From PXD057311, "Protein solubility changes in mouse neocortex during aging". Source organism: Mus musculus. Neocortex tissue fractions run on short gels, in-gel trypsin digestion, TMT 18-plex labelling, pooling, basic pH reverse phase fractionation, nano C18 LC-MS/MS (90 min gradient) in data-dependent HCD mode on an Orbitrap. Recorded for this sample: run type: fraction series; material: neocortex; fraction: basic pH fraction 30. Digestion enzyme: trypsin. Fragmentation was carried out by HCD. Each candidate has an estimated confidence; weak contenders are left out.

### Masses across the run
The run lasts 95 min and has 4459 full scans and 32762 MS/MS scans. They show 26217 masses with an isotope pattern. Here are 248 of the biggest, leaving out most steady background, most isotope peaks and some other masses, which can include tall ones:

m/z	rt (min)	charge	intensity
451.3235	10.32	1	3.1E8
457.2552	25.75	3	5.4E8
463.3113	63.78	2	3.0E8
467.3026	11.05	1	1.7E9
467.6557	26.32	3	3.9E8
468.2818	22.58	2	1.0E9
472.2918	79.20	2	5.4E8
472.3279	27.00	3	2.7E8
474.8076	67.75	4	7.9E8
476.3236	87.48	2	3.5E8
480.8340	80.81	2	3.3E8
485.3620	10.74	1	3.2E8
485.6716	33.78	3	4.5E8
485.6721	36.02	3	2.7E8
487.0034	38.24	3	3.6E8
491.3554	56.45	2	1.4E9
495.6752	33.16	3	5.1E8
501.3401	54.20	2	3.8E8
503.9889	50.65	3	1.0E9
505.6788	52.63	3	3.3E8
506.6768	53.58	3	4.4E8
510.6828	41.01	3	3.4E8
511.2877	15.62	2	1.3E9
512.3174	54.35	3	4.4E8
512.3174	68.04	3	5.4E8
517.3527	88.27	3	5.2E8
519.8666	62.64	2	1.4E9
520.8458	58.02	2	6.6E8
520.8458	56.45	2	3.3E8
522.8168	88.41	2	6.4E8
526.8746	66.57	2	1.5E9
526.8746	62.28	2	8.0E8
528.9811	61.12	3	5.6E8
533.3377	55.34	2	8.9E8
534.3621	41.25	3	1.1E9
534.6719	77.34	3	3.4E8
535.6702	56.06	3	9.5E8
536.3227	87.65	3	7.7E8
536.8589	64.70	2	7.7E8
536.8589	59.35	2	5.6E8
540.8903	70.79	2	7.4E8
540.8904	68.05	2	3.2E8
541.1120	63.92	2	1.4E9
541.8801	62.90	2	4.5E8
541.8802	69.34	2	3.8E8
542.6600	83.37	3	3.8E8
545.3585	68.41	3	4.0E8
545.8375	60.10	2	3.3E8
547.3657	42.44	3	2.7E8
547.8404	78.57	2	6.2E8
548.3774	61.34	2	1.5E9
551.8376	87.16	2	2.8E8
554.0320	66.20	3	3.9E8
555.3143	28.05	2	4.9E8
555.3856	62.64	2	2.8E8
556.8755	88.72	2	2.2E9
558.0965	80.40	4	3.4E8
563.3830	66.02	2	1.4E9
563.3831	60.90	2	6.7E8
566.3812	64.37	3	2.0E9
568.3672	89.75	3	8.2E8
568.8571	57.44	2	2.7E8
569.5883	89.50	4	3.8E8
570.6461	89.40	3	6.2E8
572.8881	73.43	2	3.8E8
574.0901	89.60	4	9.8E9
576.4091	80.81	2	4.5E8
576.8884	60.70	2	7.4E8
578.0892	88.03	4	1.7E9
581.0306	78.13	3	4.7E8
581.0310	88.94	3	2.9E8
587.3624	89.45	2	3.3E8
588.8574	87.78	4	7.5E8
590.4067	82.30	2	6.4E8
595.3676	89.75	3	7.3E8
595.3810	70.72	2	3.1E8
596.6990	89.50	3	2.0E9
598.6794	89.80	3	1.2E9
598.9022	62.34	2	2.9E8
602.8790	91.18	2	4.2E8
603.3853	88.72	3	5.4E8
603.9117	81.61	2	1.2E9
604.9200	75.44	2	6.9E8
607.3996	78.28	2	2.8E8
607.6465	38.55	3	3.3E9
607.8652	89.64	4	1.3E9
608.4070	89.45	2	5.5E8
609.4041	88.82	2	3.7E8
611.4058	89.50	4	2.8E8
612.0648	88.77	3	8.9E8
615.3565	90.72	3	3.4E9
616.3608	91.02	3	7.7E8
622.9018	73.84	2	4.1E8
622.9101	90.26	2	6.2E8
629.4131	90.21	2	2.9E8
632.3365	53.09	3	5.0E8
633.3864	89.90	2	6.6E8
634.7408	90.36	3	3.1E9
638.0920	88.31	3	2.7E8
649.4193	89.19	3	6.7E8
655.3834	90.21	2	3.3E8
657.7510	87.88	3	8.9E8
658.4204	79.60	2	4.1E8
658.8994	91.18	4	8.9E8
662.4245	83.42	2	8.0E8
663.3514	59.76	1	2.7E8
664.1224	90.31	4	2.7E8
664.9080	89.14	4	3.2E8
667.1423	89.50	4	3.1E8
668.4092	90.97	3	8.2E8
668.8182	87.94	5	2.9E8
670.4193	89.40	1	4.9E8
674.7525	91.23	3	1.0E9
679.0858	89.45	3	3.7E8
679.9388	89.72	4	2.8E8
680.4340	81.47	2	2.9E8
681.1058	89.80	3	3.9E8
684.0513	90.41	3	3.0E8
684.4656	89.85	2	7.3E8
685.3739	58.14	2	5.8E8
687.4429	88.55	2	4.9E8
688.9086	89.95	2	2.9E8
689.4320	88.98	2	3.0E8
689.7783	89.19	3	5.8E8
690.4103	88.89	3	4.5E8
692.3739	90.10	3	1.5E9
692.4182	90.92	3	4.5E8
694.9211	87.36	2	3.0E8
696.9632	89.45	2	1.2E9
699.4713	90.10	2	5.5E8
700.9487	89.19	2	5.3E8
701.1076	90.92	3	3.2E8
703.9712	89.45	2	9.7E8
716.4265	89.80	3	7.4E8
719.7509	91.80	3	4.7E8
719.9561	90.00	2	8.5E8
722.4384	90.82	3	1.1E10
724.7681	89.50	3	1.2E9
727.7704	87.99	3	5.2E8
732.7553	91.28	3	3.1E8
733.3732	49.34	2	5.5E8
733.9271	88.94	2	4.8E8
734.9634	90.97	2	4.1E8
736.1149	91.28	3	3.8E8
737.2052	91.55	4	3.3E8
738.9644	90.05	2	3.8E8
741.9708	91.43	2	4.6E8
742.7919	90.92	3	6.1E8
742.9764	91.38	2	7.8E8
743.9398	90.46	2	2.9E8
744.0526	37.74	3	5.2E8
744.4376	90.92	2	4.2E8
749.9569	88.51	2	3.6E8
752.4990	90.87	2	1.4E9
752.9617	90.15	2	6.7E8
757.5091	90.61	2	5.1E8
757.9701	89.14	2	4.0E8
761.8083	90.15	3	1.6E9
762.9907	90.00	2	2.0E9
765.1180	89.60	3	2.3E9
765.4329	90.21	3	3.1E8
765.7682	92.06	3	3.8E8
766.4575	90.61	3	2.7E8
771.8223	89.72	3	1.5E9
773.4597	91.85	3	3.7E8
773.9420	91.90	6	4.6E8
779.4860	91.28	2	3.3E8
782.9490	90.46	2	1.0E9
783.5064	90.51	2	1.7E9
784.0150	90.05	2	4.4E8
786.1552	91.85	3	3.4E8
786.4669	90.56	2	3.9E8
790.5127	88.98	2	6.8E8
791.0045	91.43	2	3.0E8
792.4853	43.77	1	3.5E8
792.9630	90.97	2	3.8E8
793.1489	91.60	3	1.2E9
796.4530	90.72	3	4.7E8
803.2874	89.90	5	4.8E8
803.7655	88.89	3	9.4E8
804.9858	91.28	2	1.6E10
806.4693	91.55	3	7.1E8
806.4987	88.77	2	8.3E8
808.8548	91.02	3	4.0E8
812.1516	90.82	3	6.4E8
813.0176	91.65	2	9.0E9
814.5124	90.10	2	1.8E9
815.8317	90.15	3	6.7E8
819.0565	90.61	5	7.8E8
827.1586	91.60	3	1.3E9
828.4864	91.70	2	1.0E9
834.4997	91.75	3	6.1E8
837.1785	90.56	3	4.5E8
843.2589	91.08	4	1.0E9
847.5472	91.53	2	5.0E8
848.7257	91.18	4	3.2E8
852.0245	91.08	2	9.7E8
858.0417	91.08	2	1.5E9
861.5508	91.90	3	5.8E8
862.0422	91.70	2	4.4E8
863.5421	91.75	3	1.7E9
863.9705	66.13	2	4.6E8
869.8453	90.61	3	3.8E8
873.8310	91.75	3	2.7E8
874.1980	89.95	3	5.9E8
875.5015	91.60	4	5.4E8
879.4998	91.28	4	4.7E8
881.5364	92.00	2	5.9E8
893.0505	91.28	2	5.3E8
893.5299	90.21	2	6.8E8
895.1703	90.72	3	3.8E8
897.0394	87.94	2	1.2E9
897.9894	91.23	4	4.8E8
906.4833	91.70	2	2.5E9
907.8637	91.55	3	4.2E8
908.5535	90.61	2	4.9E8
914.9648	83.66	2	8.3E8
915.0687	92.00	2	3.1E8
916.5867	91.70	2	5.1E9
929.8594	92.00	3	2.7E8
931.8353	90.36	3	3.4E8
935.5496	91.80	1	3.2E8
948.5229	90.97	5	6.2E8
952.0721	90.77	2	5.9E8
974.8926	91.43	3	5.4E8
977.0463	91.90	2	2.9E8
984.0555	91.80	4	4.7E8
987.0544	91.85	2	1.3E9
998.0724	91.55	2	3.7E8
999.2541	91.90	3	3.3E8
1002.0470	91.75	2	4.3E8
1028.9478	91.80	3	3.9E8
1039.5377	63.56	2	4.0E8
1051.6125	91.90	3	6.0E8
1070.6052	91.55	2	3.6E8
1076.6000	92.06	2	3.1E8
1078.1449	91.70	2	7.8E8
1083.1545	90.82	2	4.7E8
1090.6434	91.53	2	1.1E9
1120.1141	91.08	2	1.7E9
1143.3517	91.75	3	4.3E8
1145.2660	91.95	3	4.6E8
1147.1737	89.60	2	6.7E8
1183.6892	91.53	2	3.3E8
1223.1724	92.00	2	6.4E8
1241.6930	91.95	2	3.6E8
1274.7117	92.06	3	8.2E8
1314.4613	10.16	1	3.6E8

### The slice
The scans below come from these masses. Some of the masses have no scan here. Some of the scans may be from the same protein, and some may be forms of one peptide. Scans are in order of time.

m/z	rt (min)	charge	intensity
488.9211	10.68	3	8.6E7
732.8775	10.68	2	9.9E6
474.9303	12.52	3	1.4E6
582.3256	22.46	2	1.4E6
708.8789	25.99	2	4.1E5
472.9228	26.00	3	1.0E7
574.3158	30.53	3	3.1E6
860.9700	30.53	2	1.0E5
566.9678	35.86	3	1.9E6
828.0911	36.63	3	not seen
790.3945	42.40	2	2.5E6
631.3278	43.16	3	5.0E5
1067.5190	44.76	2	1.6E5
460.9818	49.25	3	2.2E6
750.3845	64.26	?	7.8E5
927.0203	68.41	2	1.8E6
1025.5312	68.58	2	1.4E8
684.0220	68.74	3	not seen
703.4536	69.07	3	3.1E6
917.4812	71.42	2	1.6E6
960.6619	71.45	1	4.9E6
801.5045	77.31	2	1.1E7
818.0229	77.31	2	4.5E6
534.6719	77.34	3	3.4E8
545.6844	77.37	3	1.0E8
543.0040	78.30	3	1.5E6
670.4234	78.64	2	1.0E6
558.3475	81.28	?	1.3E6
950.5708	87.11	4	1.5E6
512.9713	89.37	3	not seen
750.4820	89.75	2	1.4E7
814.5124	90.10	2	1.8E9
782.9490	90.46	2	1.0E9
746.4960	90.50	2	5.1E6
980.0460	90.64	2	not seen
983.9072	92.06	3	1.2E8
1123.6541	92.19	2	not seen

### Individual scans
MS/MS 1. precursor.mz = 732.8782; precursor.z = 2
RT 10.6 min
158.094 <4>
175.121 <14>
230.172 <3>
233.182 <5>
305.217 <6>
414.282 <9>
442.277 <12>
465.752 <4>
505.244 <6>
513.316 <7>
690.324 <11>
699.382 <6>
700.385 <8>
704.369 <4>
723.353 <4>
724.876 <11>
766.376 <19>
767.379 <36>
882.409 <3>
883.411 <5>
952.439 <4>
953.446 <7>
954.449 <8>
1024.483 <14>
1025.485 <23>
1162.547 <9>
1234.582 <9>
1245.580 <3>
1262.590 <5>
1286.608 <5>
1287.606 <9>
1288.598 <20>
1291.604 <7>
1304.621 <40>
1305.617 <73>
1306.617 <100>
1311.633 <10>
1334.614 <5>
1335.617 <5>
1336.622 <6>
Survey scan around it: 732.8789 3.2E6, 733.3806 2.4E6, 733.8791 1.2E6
Call: (tmtpro)-HAADTQSSSTR
ID confidence: high, 90%
Protein: Disks large-associated protein 2 (Dlgap2, Q8BJ42)
Assigned peaks:
y7+ 766.38
y1+ 175.12
b1+ 442.28
a1+ 414.28
b2+ 513.32
intact tag 305.22
b4+ 699.38
y9+ 952.44
y1-NH3+ 158.09

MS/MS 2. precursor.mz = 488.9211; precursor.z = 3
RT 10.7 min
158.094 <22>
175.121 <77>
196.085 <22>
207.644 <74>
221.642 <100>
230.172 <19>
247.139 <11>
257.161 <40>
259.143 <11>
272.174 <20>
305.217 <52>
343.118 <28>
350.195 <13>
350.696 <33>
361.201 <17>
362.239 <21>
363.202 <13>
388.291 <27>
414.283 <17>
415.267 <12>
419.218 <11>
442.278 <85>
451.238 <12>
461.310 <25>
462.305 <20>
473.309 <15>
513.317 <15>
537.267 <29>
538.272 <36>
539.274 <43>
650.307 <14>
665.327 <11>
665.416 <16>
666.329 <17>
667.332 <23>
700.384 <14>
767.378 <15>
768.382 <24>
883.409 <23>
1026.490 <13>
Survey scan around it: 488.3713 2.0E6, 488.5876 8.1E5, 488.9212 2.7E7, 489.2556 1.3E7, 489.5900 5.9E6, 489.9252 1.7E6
Same neutral mass as scan 1, at another charge and at about the same time. Shared peaks include that scan's b1+, b2+ and y1+.
Call: (tmtpro)-HAADTQSSSTR
ID confidence: very high, 99%
Protein: Disks large-associated protein 2 (Dlgap2, Q8BJ42)
Assigned peaks:
b1++ 221.64
b1+ 442.28
y1+ 175.12
intact tag 305.22
b2++ 257.16
y5+ 537.27
y1-NH3+ 158.09
a1+ 414.28
b2+ 513.32
b4++ 350.20
y3+ 363.20
y6+ 665.33
y2-NH3+ 259.14

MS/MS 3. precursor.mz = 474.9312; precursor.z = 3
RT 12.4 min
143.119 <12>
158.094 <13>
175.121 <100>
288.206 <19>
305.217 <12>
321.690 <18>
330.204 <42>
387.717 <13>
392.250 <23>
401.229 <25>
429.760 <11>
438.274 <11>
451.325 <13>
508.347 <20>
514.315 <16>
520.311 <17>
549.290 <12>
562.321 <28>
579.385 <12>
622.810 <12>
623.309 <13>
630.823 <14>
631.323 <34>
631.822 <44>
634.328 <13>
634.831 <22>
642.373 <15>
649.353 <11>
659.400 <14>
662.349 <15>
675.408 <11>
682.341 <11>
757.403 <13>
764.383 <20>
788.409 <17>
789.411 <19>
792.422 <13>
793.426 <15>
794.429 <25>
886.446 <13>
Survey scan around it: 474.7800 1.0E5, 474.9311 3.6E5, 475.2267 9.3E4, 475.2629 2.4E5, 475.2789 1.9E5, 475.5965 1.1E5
Call: (tmtpro)-SQEDQLSRR
ID confidence: very high, 99%
Protein: Charged multivesicular body protein 1a (Chmp1a, Q921W0)
Assigned peaks:
y1+ 175.12
y5++ 330.20
y3-NH3+ 401.23
b1+ 392.25
b4+ 764.38
y5-NH3++ 321.69
b2+ 520.31
y4-NH3+ 514.32
y5-NH3+ 642.37
y5+ 659.40
y6++ 387.72
y6-NH3+ 757.40
y7-NH3+ 886.45
y1-NH3+ 158.09
intact tag 305.22
b3+ 649.35

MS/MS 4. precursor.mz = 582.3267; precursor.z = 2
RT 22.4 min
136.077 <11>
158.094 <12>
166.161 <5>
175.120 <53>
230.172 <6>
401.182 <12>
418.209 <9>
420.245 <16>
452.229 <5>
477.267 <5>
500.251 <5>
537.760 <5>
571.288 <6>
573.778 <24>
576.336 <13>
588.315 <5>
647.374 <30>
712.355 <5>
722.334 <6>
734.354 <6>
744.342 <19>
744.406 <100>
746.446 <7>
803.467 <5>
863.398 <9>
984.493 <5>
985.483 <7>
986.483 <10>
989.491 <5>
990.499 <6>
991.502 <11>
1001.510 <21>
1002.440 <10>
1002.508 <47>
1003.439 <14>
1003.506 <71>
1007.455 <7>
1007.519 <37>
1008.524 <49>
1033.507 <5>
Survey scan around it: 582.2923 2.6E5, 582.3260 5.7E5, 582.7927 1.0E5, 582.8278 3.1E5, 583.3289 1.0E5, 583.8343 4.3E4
Call: (tmtpro)-DGVAVGGER
ID confidence: very high, 99%
Protein: XK-related protein 7 (Xkr7, Q5GH64)
Assigned peaks:
y8+ 744.41
y1+ 175.12
b4+ 647.37
b1+ 420.25
b3+ 576.34
y1-NH3+ 158.09
y4-NH3+ 401.18
y4+ 418.21
b5+ 746.45
y6-NH3+ 571.29
y6+ 588.32
y5-NH3+ 500.25
b6+ 803.47
b2+ 477.27

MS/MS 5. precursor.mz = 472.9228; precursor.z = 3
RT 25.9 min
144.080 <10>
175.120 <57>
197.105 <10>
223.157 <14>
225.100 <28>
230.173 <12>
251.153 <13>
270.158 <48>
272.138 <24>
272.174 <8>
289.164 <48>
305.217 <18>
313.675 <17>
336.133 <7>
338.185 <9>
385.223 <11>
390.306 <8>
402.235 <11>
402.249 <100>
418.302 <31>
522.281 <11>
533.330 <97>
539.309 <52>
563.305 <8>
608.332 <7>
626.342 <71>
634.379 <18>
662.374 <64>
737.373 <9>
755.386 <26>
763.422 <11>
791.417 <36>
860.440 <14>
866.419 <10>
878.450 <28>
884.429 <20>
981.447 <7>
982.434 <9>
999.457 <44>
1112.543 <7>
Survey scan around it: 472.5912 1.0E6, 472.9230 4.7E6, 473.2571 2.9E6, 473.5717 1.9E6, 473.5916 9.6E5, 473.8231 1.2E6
Call: (tmtpro)-LDEESHINR
ID confidence: very high, 99%
Protein: Voltage-dependent R-type calcium channel subunit alpha-1E (Cacna1e, Q61290)
Assigned peaks:
y3+ 402.25
b2+ 533.33
y5+ 626.34
b3+ 662.37
y1+ 175.12
y4+ 539.31
y4++ 270.16
y2+ 289.16
y8+ 999.46
b4+ 791.42
b1+ 418.30
int. SH 225.10
b5+ 878.45
y6+ 755.39
y2-NH3+ 272.14
y7+ 884.43
a3+ 634.38
intact tag 305.22
y5++ 313.68
b5-H2O+ 860.44
int. HI-CO 223.16
int. HI 251.15
a4+ 763.42
y4-NH3+ 522.28
y3-NH3+ 385.22
int. SH-CO 197.11
y7-H2O+ 866.42
y6-H2O+ 737.37
int. SHI 338.19
y8-NH3+ 982.43
a1+ 390.31
y8-H2O+ 981.45
y5-H2O+ 608.33

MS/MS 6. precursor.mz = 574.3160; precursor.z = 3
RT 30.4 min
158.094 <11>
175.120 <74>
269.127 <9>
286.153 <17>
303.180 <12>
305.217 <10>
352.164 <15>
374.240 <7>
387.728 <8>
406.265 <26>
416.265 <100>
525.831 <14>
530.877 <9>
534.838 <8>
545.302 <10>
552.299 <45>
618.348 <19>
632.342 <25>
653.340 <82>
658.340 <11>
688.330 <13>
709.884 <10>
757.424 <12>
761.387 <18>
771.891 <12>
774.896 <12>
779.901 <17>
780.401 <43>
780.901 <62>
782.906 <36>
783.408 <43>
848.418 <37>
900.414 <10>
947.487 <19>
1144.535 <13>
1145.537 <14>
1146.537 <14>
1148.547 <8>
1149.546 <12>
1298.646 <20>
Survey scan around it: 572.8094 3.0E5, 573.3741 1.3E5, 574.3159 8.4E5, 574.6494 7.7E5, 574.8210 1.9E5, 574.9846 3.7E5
Call: (tmtpro)-TPDRVSETDIQR
ID confidence: very high, 99%
Protein: Neuroendocrine protein 7B2 (Scg5, P12961)
Assigned peaks:
y3+ 416.27
b9++ 653.34
y1+ 175.12
y9++ 552.30
y7+ 848.42
b1+ 406.27
y5+ 632.34
y11-NH3+ 1298.65
y8+ 947.49
b3+ 618.35
y6+ 761.39
y2-NH3+ 286.15
b4-NH3+ 757.42
y2+ 303.18
y11++ 658.34
y1-NH3+ 158.09
intact tag 305.22
b10++ 709.88
b7++ 545.30
b4++ 387.73

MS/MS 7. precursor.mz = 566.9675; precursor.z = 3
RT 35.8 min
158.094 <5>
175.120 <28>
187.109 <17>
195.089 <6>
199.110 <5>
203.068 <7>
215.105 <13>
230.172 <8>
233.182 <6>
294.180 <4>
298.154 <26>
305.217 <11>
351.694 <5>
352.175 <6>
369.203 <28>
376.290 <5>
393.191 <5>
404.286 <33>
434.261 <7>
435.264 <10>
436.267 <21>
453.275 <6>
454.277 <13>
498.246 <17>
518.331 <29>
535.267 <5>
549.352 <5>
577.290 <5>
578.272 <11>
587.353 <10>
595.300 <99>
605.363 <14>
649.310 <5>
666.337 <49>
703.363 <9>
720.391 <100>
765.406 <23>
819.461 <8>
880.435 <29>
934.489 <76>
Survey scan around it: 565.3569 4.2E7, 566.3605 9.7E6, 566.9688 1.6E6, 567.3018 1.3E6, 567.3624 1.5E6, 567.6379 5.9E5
Call: (tmtpro)-VNSDVDVAPEGHR
ID confidence: very high, 99%
Protein: Multimerin-2 (Mmrn2, A6H6E2)
Assigned peaks:
b4+ 720.39
y5+ 595.30
b6+ 934.49
y6+ 666.34
b1+ 404.29
y8+ 880.44
b2+ 518.33
y3+ 369.20
y1+ 175.12
y5++ 298.15
y7+ 765.41
y4+ 498.25
int. DV-CO 187.11
b3+ 605.36
int. DV 215.11
intact tag 305.22
y5-NH3+ 578.27
b3-H2O+ 587.35
b4-NH3+ 703.36
b5+ 819.46
int. SD 203.07
int. GH 195.09
y3-NH3+ 352.18
y1-NH3+ 158.09
a1+ 376.29
y5-H2O+ 577.29
y6-NH3+ 649.31

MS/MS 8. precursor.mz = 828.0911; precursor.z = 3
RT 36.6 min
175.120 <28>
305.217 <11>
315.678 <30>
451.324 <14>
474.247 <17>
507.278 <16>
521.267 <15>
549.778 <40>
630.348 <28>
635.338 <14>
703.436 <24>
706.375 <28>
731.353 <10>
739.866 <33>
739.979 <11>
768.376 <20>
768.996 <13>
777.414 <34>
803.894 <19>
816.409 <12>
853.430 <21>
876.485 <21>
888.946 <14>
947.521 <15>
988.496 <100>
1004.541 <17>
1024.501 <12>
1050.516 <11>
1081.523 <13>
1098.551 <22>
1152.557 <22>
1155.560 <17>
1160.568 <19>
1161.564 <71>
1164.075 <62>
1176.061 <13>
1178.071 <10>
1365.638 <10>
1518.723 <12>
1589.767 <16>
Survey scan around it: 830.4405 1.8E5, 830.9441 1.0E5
Call: (tmtpro)-SDGAAAVAGPGPEGPAGADRGGAGGR
ID confidence: very high, 99%
Protein: XK-related protein 7 (Xkr7, Q5GH64)
Assigned peaks:
y24++ 988.50
y13++ 549.78
b6+ 777.41
y17++ 739.87
y7++ 315.68
b5+ 706.38
y1+ 175.12
y7+ 630.35
y13+ 1098.55
b7+ 876.49
y20++ 853.43
y18++ 768.38
y19++ 803.89
b9+ 1004.54
y6+ 474.25
y19-NH3+ 1589.77
b2+ 507.28
y12++ 521.27
b8+ 947.52
y21++ 888.95
b4+ 635.34
y13-NH3+ 1081.52
y12-NH3+ 1024.50
y9+ 816.41
y18-NH3+ 1518.72
intact tag 305.22
y17-NH3++ 731.35

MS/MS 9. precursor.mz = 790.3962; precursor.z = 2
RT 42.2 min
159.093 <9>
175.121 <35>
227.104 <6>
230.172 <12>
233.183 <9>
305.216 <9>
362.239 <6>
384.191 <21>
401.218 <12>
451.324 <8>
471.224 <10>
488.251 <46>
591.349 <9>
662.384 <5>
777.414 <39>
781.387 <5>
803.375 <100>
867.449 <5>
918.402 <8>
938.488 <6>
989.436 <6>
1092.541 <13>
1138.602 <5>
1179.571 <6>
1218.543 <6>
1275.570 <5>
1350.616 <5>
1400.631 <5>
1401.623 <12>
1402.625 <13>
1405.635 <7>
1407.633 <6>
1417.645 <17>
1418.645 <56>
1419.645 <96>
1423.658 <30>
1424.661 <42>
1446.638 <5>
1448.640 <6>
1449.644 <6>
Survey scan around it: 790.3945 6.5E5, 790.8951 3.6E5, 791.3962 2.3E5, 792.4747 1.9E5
Call: (tmtpro)-GTQADWESPER
ID confidence: very high, 99%
Protein: Voltage-dependent R-type calcium channel subunit alpha-1E (Cacna1e, Q61290)
Assigned peaks:
y6+ 803.38
y4+ 488.25
b5+ 777.41
y1+ 175.12
y3-NH3+ 384.19
b7+ 1092.54
y3+ 401.22
y4-NH3+ 471.22
imm(W) 159.09
b3+ 591.35
intact tag 305.22
y7+ 918.40
b8+ 1179.57
b1+ 362.24
y10+ 1218.54
int. PE 227.10
y8+ 989.44
b4+ 662.38
prec-H2O++ 781.39

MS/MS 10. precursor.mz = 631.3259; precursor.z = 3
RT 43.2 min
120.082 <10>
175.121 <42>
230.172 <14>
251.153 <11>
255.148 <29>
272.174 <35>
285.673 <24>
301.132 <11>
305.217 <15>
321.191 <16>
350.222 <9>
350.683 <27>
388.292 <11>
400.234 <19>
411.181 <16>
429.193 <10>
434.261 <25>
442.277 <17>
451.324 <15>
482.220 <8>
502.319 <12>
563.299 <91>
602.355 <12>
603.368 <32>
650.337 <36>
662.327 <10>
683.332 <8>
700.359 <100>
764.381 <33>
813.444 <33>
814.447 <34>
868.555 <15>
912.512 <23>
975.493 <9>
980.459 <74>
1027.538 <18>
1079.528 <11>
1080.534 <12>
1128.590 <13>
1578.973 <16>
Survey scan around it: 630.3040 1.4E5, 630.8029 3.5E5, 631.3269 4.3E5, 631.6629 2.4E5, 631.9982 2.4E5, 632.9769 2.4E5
Call: (tmtpro)-EESNTDVIHYQPR
ID confidence: very high, 99%
Protein: Serine/threonine-protein kinase Nek4 (Nek4, Q9Z1J2)
Assigned peaks:
y5+ 700.36
b2+ 563.30
b6+ 980.46
y1+ 175.12
b3+ 650.34
y2+ 272.17
y6+ isotope 814.45
y6+ 813.44
b4+ 764.38
y2-NH3+ 255.15
y5++ 350.68
b1+ 434.26
y7+ 912.51
y3+ 400.23
y8+ 1027.54
intact tag 305.22
y9+ 1128.59
b7+ isotope 1080.53
int. HY 301.13
int. IH 251.15
b7+ 1079.53
int. HYQ 429.19
int. VIH 350.22
y5-NH3+ 683.33

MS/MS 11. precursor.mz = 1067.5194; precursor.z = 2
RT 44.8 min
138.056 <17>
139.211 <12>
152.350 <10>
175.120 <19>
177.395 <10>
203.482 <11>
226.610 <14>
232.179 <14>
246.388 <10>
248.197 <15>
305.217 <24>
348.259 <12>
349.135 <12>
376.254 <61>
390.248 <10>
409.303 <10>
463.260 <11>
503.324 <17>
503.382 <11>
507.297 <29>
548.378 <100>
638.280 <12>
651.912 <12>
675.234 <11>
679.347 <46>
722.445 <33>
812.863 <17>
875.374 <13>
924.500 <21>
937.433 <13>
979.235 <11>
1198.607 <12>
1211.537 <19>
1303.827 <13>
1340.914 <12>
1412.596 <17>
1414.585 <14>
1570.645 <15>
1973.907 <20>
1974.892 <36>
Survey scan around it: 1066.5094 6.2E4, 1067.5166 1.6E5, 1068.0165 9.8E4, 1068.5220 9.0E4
Call: (tmtpro)-AMGDEESGESDSSPK(tmtpro)
ID confidence: very high, 99%
Protein: Disks large-associated protein 2 (Dlgap2, Q8BJ42)
Assigned peaks:
y2+ 548.38
b1+ 376.25
b4+ 679.35
y4+ 722.45
b2+ 507.30
intact tag 305.22
y6+ 924.50
b11+ 1412.60
b6+ 937.43
a1+ 348.26

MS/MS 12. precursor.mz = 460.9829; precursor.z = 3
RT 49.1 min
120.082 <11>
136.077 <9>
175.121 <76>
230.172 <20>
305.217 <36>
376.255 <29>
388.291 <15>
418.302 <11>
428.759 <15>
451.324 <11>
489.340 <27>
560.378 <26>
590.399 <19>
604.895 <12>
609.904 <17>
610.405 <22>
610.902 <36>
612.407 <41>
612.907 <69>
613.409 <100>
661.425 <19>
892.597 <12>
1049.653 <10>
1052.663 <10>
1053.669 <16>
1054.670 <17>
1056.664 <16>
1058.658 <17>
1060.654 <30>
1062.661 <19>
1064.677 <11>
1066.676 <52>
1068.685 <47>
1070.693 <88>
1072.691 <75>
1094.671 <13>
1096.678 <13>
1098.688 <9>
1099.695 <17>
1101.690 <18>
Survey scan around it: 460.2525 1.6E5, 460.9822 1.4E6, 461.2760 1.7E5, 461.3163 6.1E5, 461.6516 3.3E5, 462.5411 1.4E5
Call: (tmtpro)-ALATLK(tmtpro)R
ID confidence: high, 85%
Other candidates: (tmtpro)-AIATLK(tmtpro)R - very low, 15%
Protein: YjeF N-terminal domain-containing protein 3 (Yjefn3, F6W8I0) (or a close relative)
Assigned peaks under the best match:
y1+ 175.12
intact tag 305.22
b1+ 376.26
b2+ 489.34
b3+ 560.38
y2-NH3+ 590.40
b4+ 661.43
y5+ 892.60

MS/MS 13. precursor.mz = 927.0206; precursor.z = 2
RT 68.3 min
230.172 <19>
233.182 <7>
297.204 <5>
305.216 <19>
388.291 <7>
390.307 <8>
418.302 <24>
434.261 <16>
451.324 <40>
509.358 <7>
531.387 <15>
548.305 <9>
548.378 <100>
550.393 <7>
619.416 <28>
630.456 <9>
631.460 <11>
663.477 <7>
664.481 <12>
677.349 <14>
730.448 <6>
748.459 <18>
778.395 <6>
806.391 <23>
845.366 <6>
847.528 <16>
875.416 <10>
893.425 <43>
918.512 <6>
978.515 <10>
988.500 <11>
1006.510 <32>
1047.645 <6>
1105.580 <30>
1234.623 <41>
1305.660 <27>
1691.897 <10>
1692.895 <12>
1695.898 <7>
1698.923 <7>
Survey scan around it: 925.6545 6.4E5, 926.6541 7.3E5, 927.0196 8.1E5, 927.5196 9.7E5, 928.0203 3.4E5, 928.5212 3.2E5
Call: (tmtpro)-ENEESIVEAPK(tmtpro)
ID confidence: very high, 99%
Protein: G-protein coupled receptor-associated sorting protein 1 (Gprasp1, Q5U4C1)
Assigned peaks:
y2+ 548.38
b5+ 893.43
b8+ 1234.62
y1+ 451.32
b6+ 1006.51
b7+ 1105.58
y3+ 619.42
b9+ 1305.66
b4+ 806.39
intact tag 305.22
y4+ 748.46
b1+ 434.26
y5+ 847.53
b3+ 677.35
b6-H2O+ 988.50
a6+ 978.52
b5-H2O+ 875.42
b2+ 548.31
a4+ 778.40
y7+ 1047.65
prec-NH3++ 918.51
y4-H2O+ 730.45

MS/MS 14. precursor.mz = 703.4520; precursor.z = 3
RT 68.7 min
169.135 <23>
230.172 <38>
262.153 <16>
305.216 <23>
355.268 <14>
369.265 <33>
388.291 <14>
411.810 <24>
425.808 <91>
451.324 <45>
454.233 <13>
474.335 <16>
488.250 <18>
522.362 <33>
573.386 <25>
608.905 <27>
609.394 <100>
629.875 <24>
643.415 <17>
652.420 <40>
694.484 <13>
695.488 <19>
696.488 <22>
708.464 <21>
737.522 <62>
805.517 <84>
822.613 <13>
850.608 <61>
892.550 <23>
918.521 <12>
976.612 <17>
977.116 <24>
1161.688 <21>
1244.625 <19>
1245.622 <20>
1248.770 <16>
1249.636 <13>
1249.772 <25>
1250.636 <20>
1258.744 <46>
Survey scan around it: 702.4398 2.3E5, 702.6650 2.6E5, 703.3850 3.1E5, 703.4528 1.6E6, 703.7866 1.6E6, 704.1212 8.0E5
Call: (tmtpro)-K(tmtpro)LPPTASPVSAK(tmtpro)
ID confidence: very high, 99%
Protein: Protein deacetylase HDAC6 (Hdac6, Q9Z2V5)
Assigned peaks:
y3+ 609.39
b2++ 425.81
y5+ 805.52
b1+ 737.52
b2+ 850.61
y10+ 1258.74
y1+ 451.32
b7++ 652.42
y2+ 522.36
b1++ 369.27
b6++ 608.91
b5++ 573.39
y10++ 629.88
intact tag 305.22
y6+ 892.55
y4+ 708.46
y9+ 1161.69
b7-H2O++ 643.42
b3++ 474.34
int. PPTAS 454.23
a2+ 822.61

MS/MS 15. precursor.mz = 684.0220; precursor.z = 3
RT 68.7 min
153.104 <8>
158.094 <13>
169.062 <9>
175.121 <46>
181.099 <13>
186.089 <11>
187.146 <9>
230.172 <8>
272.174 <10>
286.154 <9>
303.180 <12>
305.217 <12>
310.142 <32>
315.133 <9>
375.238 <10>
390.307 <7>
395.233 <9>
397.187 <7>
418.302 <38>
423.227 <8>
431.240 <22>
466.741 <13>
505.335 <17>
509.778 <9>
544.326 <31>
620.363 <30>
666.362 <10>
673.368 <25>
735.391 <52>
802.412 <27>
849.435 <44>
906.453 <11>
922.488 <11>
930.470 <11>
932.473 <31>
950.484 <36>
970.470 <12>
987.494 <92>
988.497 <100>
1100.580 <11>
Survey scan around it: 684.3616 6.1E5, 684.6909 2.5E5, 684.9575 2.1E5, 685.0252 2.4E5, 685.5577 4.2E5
Call: (tmtpro)-LSDDNTIGQEEIQQR
ID confidence: very high, 99%
Protein: Spectrin alpha chain, non-erythrocytic 1 (Sptan1, P16546)
Assigned peaks:
y8+ isotope 988.50
y8+ 987.49
b4+ 735.39
y1+ 175.12
b5+ 849.44
b1+ 418.30
b6+ 950.48
y4+ 544.33
b6-H2O+ 932.47
b3+ 620.36
y6+ 802.41
y5+ 673.37
y3+ 431.24
b2+ 505.34
y1-NH3+ 158.09
y8-NH3+ 970.47
y2+ 303.18
intact tag 305.22
int. GQ 186.09
y9+ 1100.58
y7+ 930.47
a6+ 922.49
int. GQE 315.13
y2-NH3+ 286.15
a1+ 390.31

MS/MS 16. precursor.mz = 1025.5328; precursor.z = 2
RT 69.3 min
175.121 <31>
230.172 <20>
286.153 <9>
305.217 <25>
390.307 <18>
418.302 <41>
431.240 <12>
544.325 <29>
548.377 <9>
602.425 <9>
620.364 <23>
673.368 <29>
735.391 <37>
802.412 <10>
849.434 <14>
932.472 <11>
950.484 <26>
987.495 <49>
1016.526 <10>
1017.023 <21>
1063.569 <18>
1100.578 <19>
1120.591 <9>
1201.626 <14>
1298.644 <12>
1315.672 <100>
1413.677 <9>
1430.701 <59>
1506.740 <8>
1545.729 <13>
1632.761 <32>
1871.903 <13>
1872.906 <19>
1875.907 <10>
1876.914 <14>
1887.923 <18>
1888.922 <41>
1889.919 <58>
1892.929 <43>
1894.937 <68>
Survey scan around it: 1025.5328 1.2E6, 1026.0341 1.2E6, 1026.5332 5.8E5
The same neutral mass as scan 15, at another charge. The peaks in common include scan 15's b6+, y1+, y3+, y4+, y5+, y6+, y8+ and y9+.
Call: (tmtpro)-LSDDNTIGQEEIQQR
ID confidence: very high, 99%
Protein: Spectrin alpha chain, non-erythrocytic 1 (Sptan1, P16546)
Assigned peaks:
y11+ 1315.67
y12+ 1430.70
y8+ 987.50
b1+ 418.30
b4+ 735.39
y14+ 1632.76
y1+ 175.12
y4+ 544.33
y5+ 673.37
b6+ 950.48
intact tag 305.22
b3+ 620.36
prec-NH3++ 1017.02
y9+ 1100.58
a1+ 390.31
b7+ 1063.57
y10+ 1201.63
b5+ 849.43
y13+ 1545.73
y3+ 431.24
y11-NH3+ 1298.64
b6-H2O+ 932.47
prec-H2O++ 1016.53
y6+ 802.41
y12-NH3+ 1413.68
b8+ 1120.59
y2-NH3+ 286.15
b11+ 1506.74

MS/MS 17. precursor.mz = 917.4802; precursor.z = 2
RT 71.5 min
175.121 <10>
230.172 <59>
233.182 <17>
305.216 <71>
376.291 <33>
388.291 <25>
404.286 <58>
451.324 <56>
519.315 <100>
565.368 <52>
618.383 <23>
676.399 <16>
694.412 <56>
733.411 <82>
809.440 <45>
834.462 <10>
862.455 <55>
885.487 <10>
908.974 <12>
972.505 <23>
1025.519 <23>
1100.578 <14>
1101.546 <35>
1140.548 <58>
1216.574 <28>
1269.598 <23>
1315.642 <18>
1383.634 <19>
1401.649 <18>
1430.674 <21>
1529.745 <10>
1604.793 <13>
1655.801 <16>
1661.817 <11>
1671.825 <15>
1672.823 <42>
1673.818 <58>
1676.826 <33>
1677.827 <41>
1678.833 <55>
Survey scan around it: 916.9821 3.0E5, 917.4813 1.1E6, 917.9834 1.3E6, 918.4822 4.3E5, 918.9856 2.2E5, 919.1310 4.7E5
Call: (tmtpro)-VDVDEYDENK(tmtpro)
ID confidence: very high, 99%
Protein: Actin-related protein 2/3 complex subunit 5 (Arpc5, Q9CPW4)
Assigned peaks:
b2+ 519.32
b4+ 733.41
intact tag 305.22
b1+ 404.29
b7+ 1140.55
y3+ 694.41
y1+ 451.32
b5+ 862.46
y2+ 565.37
y4+ 809.44
y6+ 1101.55
a1+ 376.29
y7+ 1216.57
y5+ 972.51
b3+ 618.38
b8+ 1269.60
b6+ 1025.52
y9+ 1430.67
b9+ 1383.63
y8+ 1315.64
y3-H2O+ 676.40
prec-NH3++ 908.97
a5+ 834.46

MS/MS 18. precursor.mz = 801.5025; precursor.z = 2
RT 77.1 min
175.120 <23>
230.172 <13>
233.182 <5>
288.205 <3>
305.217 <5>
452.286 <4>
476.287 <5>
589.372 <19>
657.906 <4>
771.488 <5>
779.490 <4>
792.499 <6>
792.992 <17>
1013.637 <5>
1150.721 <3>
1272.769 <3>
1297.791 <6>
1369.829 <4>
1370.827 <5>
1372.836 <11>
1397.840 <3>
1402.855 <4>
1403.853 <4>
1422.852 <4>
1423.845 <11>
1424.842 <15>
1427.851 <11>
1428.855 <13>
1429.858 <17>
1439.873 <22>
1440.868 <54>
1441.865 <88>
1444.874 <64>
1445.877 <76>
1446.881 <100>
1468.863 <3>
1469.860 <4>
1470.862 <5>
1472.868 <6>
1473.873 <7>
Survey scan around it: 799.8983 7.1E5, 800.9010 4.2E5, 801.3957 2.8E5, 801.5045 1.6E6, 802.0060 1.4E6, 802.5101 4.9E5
Call: (tmtpro)-FK(tmtpro)ELSTLR
ID confidence: very high, 99%
Protein: Spectrin alpha chain, non-erythrocytic 1 (Sptan1, P16546)
Assigned peaks:
y1+ 175.12
y5+ 589.37
prec-NH3++ 792.99
prec-H2O++ 792.50
intact tag 305.22
b3+ 1013.64
y4+ 476.29
b1+ 452.29
b6++ 657.91
y2+ 288.21
y7+ 1150.72

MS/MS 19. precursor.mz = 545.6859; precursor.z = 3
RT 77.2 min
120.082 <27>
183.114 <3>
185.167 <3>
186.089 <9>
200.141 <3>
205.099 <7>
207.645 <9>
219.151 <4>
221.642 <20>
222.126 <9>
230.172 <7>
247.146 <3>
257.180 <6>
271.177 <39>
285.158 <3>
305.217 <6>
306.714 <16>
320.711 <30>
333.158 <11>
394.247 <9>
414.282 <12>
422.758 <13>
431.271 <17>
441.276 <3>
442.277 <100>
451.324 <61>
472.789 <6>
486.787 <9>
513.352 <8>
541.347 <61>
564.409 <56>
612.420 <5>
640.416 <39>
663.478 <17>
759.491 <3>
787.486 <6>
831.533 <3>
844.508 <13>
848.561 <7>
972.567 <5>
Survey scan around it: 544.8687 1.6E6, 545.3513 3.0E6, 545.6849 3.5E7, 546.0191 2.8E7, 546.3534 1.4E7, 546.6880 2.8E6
Call: (tmtpro)-HVVFGQVIK(tmtpro)
ID confidence: very high, 99%
Protein: Peptidyl-prolyl cis-trans isomerase D (Ppid, Q9CR16)
Assigned peaks:
b1+ 442.28
y1+ 451.32
b2+ 541.35
y2+ 564.41
b3+ 640.42
b2++ 271.18
b3++ 320.71
imm(F) 120.08
b1++ 221.64
y3+ 663.48
b5++ 422.76
b5+ 844.51
a1+ 414.28
int. FGQ 333.16
b6++ 486.79
b4++ 394.25
int. GQ 186.09
a2+ 513.35
int. FG 205.10
y5+ 848.56
intact tag 305.22
b4+ 787.49
b6+ 972.57
a3+ 612.42
int. VF-CO 219.15
a4+ 759.49
int. VF 247.15
y5-NH3+ 831.53
int. GQV 285.16

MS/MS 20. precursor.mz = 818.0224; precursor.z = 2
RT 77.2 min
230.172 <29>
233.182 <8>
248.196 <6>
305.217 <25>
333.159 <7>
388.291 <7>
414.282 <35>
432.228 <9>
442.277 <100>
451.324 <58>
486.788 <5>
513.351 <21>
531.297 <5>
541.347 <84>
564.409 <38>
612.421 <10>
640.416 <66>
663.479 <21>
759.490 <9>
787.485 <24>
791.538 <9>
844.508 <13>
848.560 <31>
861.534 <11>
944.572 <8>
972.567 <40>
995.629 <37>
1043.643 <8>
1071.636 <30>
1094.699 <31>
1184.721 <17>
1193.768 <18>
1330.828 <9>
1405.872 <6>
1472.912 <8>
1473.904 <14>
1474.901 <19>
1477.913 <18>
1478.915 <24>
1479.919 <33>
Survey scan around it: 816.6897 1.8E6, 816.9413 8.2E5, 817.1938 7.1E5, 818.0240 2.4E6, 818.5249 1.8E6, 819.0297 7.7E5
Same neutral mass as scan 19, at another charge and at about the same time. Shared peaks include that scan's b4+, b5+, b6+, b6++, y1+, y2+, y3+ and y5+.
Call: (tmtpro)-HVVFGQVIK(tmtpro)
ID confidence: very high, 99%
Protein: Peptidyl-prolyl cis-trans isomerase D (Ppid, Q9CR16)
Assigned peaks:
b1+ 442.28
b2+ 541.35
b3+ 640.42
y1+ 451.32
b6+ 972.57
y2+ 564.41
y6+ 995.63
a1+ 414.28
y7+ 1094.70
y5+ 848.56
b7+ 1071.64
intact tag 305.22
b4+ 787.49
y3+ 663.48
a2+ 513.35
y8+ 1193.77
b8+ 1184.72
b5+ 844.51
a3+ 612.42
a4+ 759.49
int. VFGQ 432.23
y4+ 791.54
a6+ 944.57
a7+ 1043.64
int. FGQ 333.16
b6++ 486.79

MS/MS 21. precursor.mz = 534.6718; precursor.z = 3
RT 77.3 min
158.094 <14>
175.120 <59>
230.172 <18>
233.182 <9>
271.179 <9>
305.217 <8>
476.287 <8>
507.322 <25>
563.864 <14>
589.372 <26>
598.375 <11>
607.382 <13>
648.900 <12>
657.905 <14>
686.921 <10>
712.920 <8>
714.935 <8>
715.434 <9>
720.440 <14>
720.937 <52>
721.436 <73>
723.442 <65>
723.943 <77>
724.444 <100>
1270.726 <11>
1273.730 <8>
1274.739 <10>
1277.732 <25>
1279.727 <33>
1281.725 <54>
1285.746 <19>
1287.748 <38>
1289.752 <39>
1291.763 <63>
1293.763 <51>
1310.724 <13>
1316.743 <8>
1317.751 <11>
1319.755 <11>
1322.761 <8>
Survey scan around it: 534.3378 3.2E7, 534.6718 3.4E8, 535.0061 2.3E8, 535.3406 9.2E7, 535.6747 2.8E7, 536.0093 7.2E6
Same neutral mass as scan 18, at another charge and at about the same time. The peaks in common include that scan's b6++, y1+, y4+ and y5+.
Call: (tmtpro)-FK(tmtpro)ELSTLR
ID confidence: very high, 99%
Protein: Spectrin alpha chain, non-erythrocytic 1 (Sptan1, P16546)
Assigned peaks:
y1+ 175.12
y5+ 589.37
b3++ 507.32
b4++ 563.86
y1-NH3+ 158.09
b6++ 657.91
b5++ 607.38
b6-H2O++ 648.90
b5-H2O++ 598.38
y2-NH3+ 271.18
intact tag 305.22
y4+ 476.29

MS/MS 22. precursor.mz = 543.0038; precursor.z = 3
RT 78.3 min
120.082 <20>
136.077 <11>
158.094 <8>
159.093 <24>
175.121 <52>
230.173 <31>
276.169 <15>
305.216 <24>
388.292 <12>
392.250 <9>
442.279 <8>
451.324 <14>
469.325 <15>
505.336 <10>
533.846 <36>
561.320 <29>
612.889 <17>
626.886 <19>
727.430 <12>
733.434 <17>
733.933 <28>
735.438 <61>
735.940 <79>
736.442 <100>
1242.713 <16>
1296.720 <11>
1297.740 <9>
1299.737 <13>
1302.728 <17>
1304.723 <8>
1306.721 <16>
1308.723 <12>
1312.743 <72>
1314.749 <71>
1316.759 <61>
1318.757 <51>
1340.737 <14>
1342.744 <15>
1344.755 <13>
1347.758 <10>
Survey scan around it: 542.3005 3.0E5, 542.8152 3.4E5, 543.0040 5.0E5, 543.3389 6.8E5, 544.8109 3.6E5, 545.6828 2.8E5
Call: (tmtpro)-SLK(tmtpro)EWVTR
ID confidence: very high, 99%
Protein: E3 ubiquitin-protein ligase RNF213 (Rnf213, E9Q555)
Assigned peaks:
y1+ 175.12
b4++ 533.85
y4+ 561.32
intact tag 305.22
imm(W) 159.09
b5++ 626.89
y2+ 276.17
b3++ 469.33
b2+ 505.34
b1+ 392.25
y1-NH3+ 158.09

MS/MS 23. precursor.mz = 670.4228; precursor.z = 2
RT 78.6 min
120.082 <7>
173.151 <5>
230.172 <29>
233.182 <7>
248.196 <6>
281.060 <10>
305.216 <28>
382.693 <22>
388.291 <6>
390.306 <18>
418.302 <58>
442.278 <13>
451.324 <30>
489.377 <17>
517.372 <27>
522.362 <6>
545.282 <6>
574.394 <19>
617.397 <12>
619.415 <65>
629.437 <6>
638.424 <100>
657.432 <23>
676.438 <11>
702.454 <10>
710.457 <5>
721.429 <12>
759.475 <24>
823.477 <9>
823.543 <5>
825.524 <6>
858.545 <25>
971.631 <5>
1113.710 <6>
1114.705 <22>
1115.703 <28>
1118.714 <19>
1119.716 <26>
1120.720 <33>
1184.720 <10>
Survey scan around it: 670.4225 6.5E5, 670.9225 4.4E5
Call: (tmtpro)-LVGM(ox)PAK(tmtpro)
ID confidence: very high, 99%
Protein: Stress-70 protein, mitochondrial (Hspa9, P38647)
Assigned peaks:
prec-CH4SO++ 638.42
y3+ 619.42
b1+ 418.30
y1+ 451.32
intact tag 305.22
b2+ 517.37
y6-CH4SO+ 858.55
y5-CH4SO+ 759.48
b4-CH4SO+ 657.43
b3+ 574.39
a1+ 390.31
a2+ 489.38
b4+ 721.43
y4-CH4SO+ 702.45
y5+ 823.48
y2+ 522.36
b6-CH4SO+ 825.52

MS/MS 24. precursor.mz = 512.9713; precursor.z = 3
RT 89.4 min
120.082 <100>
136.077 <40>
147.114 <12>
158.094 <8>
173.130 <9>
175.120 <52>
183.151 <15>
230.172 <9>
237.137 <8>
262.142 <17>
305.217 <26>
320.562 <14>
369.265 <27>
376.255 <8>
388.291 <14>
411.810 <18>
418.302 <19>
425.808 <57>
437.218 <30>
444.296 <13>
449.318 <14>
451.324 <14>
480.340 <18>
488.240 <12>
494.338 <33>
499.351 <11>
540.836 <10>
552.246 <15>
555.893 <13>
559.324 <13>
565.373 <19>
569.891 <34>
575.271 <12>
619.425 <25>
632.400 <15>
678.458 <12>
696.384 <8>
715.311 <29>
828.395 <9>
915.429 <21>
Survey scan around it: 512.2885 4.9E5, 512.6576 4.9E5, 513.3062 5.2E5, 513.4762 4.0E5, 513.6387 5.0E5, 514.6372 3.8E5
Call: (tmtpro)-IFLYHDGLVR
ID confidence: very high, 99%
Protein: Tubulin polyglutamylase TTLL7 (Ttll7, A4Q9F0)
Assigned peaks:
imm(F) 120.08
y1+ 175.12
imm(Y) 136.08
y3-H2O+ 369.27
intact tag 305.22
b1+ 418.30
b2+ 565.37
y4+ 444.30
y5+ 559.32
b3+ 678.46
y6+ 696.38
y1-NH3+ 158.09

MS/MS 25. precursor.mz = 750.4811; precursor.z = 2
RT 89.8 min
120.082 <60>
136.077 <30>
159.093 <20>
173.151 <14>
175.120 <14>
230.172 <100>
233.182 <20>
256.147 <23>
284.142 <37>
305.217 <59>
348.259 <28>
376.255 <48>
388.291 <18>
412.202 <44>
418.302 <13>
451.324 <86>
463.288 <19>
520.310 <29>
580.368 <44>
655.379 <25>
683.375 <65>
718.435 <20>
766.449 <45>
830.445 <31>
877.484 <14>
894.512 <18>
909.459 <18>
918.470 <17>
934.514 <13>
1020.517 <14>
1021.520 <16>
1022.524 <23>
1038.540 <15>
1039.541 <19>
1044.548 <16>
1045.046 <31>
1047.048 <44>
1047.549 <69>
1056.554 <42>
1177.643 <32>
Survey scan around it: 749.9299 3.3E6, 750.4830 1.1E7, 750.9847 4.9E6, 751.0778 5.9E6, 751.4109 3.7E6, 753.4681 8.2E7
Call: none found

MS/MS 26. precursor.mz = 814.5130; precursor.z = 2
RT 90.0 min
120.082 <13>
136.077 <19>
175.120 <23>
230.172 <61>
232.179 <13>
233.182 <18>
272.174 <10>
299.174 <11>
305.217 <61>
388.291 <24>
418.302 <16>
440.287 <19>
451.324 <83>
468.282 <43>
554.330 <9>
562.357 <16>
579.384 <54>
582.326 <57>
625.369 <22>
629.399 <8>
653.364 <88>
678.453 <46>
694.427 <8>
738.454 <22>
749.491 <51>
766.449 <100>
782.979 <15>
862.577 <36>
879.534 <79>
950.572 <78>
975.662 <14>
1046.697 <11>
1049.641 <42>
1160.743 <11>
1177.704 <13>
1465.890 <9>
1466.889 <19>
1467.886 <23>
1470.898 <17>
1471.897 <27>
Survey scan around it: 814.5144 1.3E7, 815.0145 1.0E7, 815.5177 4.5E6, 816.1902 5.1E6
Call: (tmtpro)-YNALLAVQK(tmtpro)
ID confidence: very high, 99%
Protein: V-type proton ATPase subunit H (Atp6v1h, Q8BVE3)
Assigned peaks:
b4+ 766.45
b3+ 653.36
y1+ 451.32
b5+ 879.53
b6+ 950.57
intact tag 305.22
b2+ 582.33
y2+ 579.38
y4+ 749.49
y3+ 678.45
b1+ 468.28
b7+ 1049.64
y5+ 862.58
a3+ 625.37
a4+ 738.45
a1+ 440.29
imm(Y) 136.08
y2-NH3+ 562.36
y6+ 975.66
b8+ 1177.70
y8+ 1160.74
y7+ 1046.70
int. NAL 299.17
a2+ 554.33

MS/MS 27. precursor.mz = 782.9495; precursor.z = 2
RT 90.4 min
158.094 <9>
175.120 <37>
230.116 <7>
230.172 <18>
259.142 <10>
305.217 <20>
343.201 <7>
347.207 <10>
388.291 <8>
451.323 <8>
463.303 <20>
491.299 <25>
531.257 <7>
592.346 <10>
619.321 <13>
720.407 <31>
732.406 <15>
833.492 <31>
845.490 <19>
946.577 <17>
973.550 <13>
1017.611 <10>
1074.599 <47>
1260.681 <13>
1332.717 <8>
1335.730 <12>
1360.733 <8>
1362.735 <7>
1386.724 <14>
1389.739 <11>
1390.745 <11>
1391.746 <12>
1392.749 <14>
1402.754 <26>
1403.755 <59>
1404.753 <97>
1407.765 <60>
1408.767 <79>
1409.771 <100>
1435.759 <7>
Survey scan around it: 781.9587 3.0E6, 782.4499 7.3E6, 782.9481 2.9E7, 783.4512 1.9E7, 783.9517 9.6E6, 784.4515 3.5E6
Call: (tmtpro)-WTQLLANSATR
ID confidence: very high, 99%
Protein: Spectrin alpha chain, non-erythrocytic 1 (Sptan1, P16546)
Assigned peaks:
y10+ 1074.60
y1+ 175.12
b3+ 720.41
b4+ 833.49
b1+ 491.30
a1+ 463.30
intact tag 305.22
y8+ 845.49
b5+ 946.58
y7+ 732.41
y9+ 973.55
y6+ 619.32
b2+ 592.35
y2-NH3+ 259.14
b6+ 1017.61
y3+ 347.21
y1-NH3+ 158.09
y5-NH3+ 531.26
int. TQL 343.20

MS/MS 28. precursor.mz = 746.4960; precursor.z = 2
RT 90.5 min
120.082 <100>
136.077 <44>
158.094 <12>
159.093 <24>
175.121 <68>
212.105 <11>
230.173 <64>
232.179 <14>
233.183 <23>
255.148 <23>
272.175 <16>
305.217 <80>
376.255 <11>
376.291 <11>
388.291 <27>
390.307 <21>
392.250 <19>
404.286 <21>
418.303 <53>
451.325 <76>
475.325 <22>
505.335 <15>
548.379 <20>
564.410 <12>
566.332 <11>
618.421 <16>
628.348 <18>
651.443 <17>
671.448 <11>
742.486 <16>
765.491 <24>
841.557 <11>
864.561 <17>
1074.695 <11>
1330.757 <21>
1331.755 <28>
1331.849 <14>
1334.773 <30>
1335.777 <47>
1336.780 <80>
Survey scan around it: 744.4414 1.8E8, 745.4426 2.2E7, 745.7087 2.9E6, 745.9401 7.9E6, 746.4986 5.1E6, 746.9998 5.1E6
Call: (tmtpro)-LGPVAVSIK(tmtpro)
ID confidence: very high, 99%
Protein: Signal-induced proliferation-associated 1-like protein 3 (Sipa1l3, G3X9J0)
Assigned peaks:
intact tag 305.22
y1+ 451.33
b1+ 418.30
b2+ 475.33
a1+ 390.31
y3+ 651.44
b5+ 742.49
y2+ 564.41
b6+ 841.56
y8+ 1074.70
b4+ 671.45

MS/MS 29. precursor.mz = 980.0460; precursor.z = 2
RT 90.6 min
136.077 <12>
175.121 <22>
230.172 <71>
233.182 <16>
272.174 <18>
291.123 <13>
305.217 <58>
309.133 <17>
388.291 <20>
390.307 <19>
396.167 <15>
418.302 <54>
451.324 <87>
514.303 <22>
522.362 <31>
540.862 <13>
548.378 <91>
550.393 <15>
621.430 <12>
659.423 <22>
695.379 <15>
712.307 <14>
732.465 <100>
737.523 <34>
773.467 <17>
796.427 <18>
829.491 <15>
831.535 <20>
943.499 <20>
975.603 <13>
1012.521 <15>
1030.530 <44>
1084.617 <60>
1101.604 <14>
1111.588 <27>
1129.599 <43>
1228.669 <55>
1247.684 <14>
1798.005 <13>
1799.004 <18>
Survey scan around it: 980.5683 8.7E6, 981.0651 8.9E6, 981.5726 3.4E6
Call: (tmtpro)-WTSASM(ox)PWAAVK(tmtpro)
ID confidence: high, 90%
Protein: Isoaspartyl peptidase/L-asparaginase (Asrgl1, Q8C0M9)
Assigned peaks:
y1+ 451.32
intact tag 305.22
y2+ 550.39
y6+ 975.60
y3+ 621.43

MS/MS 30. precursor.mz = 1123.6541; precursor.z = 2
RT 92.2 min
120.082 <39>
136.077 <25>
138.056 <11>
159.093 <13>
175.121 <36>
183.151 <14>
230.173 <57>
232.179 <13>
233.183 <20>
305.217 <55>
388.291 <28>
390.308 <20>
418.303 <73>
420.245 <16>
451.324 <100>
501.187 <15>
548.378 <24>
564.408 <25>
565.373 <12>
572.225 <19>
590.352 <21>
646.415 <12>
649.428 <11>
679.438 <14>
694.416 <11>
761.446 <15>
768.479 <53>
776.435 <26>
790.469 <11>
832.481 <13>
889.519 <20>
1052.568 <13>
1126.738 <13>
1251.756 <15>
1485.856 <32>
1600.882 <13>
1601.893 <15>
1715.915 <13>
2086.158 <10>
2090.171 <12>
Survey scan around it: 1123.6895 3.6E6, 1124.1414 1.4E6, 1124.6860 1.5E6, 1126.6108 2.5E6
Call: (tmtpro)-LIDDAYGLVVDAVLGPGVR
ID confidence: very high, 99%
Protein: YjeF N-terminal domain-containing protein 3 (Yjefn3, F6W8I0)
Assigned peaks:
b1+ 418.30
intact tag 305.22
y8+ 768.48
y1+ 175.12
y15+ 1485.86
imm(Y) 136.08
a1+ 390.31
b4+ 761.45
y16+ isotope 1601.89
y13+ 1251.76
y16+ 1600.88
y17+ 1715.92
b5+ 832.48
b7+ 1052.57
b3+ 646.42

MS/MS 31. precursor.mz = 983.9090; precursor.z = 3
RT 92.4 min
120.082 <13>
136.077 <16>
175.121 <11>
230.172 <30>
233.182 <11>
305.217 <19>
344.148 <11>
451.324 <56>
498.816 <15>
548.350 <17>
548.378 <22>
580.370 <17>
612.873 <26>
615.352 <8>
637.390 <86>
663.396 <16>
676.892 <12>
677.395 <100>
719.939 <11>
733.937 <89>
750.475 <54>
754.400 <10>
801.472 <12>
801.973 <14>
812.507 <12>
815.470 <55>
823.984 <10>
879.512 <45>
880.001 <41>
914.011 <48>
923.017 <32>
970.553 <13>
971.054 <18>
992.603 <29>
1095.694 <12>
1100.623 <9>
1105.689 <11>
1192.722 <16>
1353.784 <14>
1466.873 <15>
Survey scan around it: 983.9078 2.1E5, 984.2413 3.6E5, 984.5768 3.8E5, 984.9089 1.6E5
Call: (tmtpro)-MK(tmtpro)QVEELYQSLLELGEK(tmtpro)
ID confidence: very high, 99%
Protein: Spectrin alpha chain, non-erythrocytic 1 (Sptan1, P16546)
Assigned peaks:
b6++ 677.40
b7++ 733.94
y3+ 637.39
y1+ 451.32
b8++ 815.47
y4+ 750.48
b10-H2O++ 914.01
y5+ 879.51
b10++ 923.02
y6+ 992.60
b5++ 612.87
intact tag 305.22
b11-NH3++ 971.05
y2+ 580.37
b4++ 548.35
imm(Y) 136.08
y8+ 1192.72
b7+ 1466.87
b3++ 498.82
b6+ 1353.78
b11-H2O++ 970.55
b4+ 1095.69
y7+ 1105.69
b13++ 1100.62

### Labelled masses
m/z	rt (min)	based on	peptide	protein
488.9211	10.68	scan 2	(tmtpro)-HAADTQSSSTR	Dlgap2
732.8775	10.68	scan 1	(tmtpro)-HAADTQSSSTR	Dlgap2
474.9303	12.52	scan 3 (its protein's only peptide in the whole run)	(tmtpro)-SQEDQLSRR	Chmp1a (rests on one peptide)
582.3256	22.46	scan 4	(tmtpro)-DGVAVGGER	Xkr7
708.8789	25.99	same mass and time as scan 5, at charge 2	(tmtpro)-LDEESHINR	Cacna1e
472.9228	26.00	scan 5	(tmtpro)-LDEESHINR	Cacna1e
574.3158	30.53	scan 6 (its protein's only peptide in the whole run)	(tmtpro)-TPDRVSETDIQR	Scg5 (rests on one peptide)
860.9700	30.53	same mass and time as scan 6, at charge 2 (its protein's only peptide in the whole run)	(tmtpro)-TPDRVSETDIQR	Scg5 (rests on one peptide)
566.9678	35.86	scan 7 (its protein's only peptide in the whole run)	(tmtpro)-VNSDVDVAPEGHR	Mmrn2 (rests on one peptide)
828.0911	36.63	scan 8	(tmtpro)-SDGAAAVAGPGPEGPAGADRGGAGGR	Xkr7
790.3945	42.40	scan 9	(tmtpro)-GTQADWESPER	Cacna1e
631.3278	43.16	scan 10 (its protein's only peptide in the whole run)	(tmtpro)-EESNTDVIHYQPR	Nek4 (rests on one peptide)
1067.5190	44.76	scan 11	(tmtpro)-AMGDEESGESDSSPK(tmtpro)	Dlgap2
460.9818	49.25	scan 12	(tmtpro)-ALATLK(tmtpro)R	Yjefn3 (or a close relative)
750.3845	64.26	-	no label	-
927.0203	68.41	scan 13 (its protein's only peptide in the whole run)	(tmtpro)-ENEESIVEAPK(tmtpro)	Gprasp1 (rests on one peptide)
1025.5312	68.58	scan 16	(tmtpro)-LSDDNTIGQEEIQQR	Sptan1
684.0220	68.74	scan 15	(tmtpro)-LSDDNTIGQEEIQQR	Sptan1
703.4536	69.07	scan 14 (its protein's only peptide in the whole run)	(tmtpro)-K(tmtpro)LPPTASPVSAK(tmtpro)	Hdac6 (rests on one peptide)
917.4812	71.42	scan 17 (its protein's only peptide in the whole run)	(tmtpro)-VDVDEYDENK(tmtpro)	Arpc5 (rests on one peptide)
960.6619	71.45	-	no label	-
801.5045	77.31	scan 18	(tmtpro)-FK(tmtpro)ELSTLR	Sptan1
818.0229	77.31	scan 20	(tmtpro)-HVVFGQVIK(tmtpro)	Ppid
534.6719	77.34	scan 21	(tmtpro)-FK(tmtpro)ELSTLR	Sptan1
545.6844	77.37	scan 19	(tmtpro)-HVVFGQVIK(tmtpro)	Ppid
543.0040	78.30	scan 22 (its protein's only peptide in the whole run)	(tmtpro)-SLK(tmtpro)EWVTR	Rnf213 (rests on one peptide)
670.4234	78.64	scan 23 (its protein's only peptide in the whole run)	(tmtpro)-LVGM(ox)PAK(tmtpro)	Hspa9 (rests on one peptide)
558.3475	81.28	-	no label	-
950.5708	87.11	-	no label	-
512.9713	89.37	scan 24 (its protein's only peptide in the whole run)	(tmtpro)-IFLYHDGLVR	Ttll7 (rests on one peptide)
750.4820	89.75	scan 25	no label	-
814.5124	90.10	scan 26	(tmtpro)-YNALLAVQK(tmtpro)	Atp6v1h
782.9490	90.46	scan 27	(tmtpro)-WTQLLANSATR	Sptan1
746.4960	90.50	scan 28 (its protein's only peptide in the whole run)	(tmtpro)-LGPVAVSIK(tmtpro)	Sipa1l3 (rests on one peptide)
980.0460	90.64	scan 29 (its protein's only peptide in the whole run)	(tmtpro)-WTSASM(ox)PWAAVK(tmtpro)	Asrgl1 (rests on one peptide)
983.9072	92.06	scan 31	(tmtpro)-MK(tmtpro)QVEELYQSLLELGEK(tmtpro)	Sptan1
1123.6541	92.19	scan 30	(tmtpro)-LIDDAYGLVVDAVLGPGVR	Yjefn3

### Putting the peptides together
- Scans 1, 2 and 11: 2 peptides of Disks large-associated protein 2 (Dlgap2, Q8BJ42). These scans cover residues 444-458 and 689-699 of its 1059 residues.
- Scans 4 and 8: 2 peptides of XK-related protein 7 (Xkr7, Q5GH64). These scans cover residues 5-30 and 485-493 of its 580 residues.
- Scans 5 and 9: 2 peptides of Voltage-dependent R-type calcium channel subunit alpha-1E (Cacna1e, Q61290). These scans cover residues 1637-1645 and 2066-2076 of its 2272 residues.
- Scans 12 and 30: 2 peptides of YjeF N-terminal domain-containing protein 3 (Yjefn3, F6W8I0). These scans cover residues 136-154 and 165-171 of its 251 residues. 1 of the peptides could also come from a close relative.
- Scans 15, 16, 18, 21, 27 and 31: 4 peptides of Spectrin alpha chain, non-erythrocytic 1 (Sptan1, P16546). These scans cover residues 29-36, 1066-1082, 1830-1844 and 2065-2075 of its 2472 residues.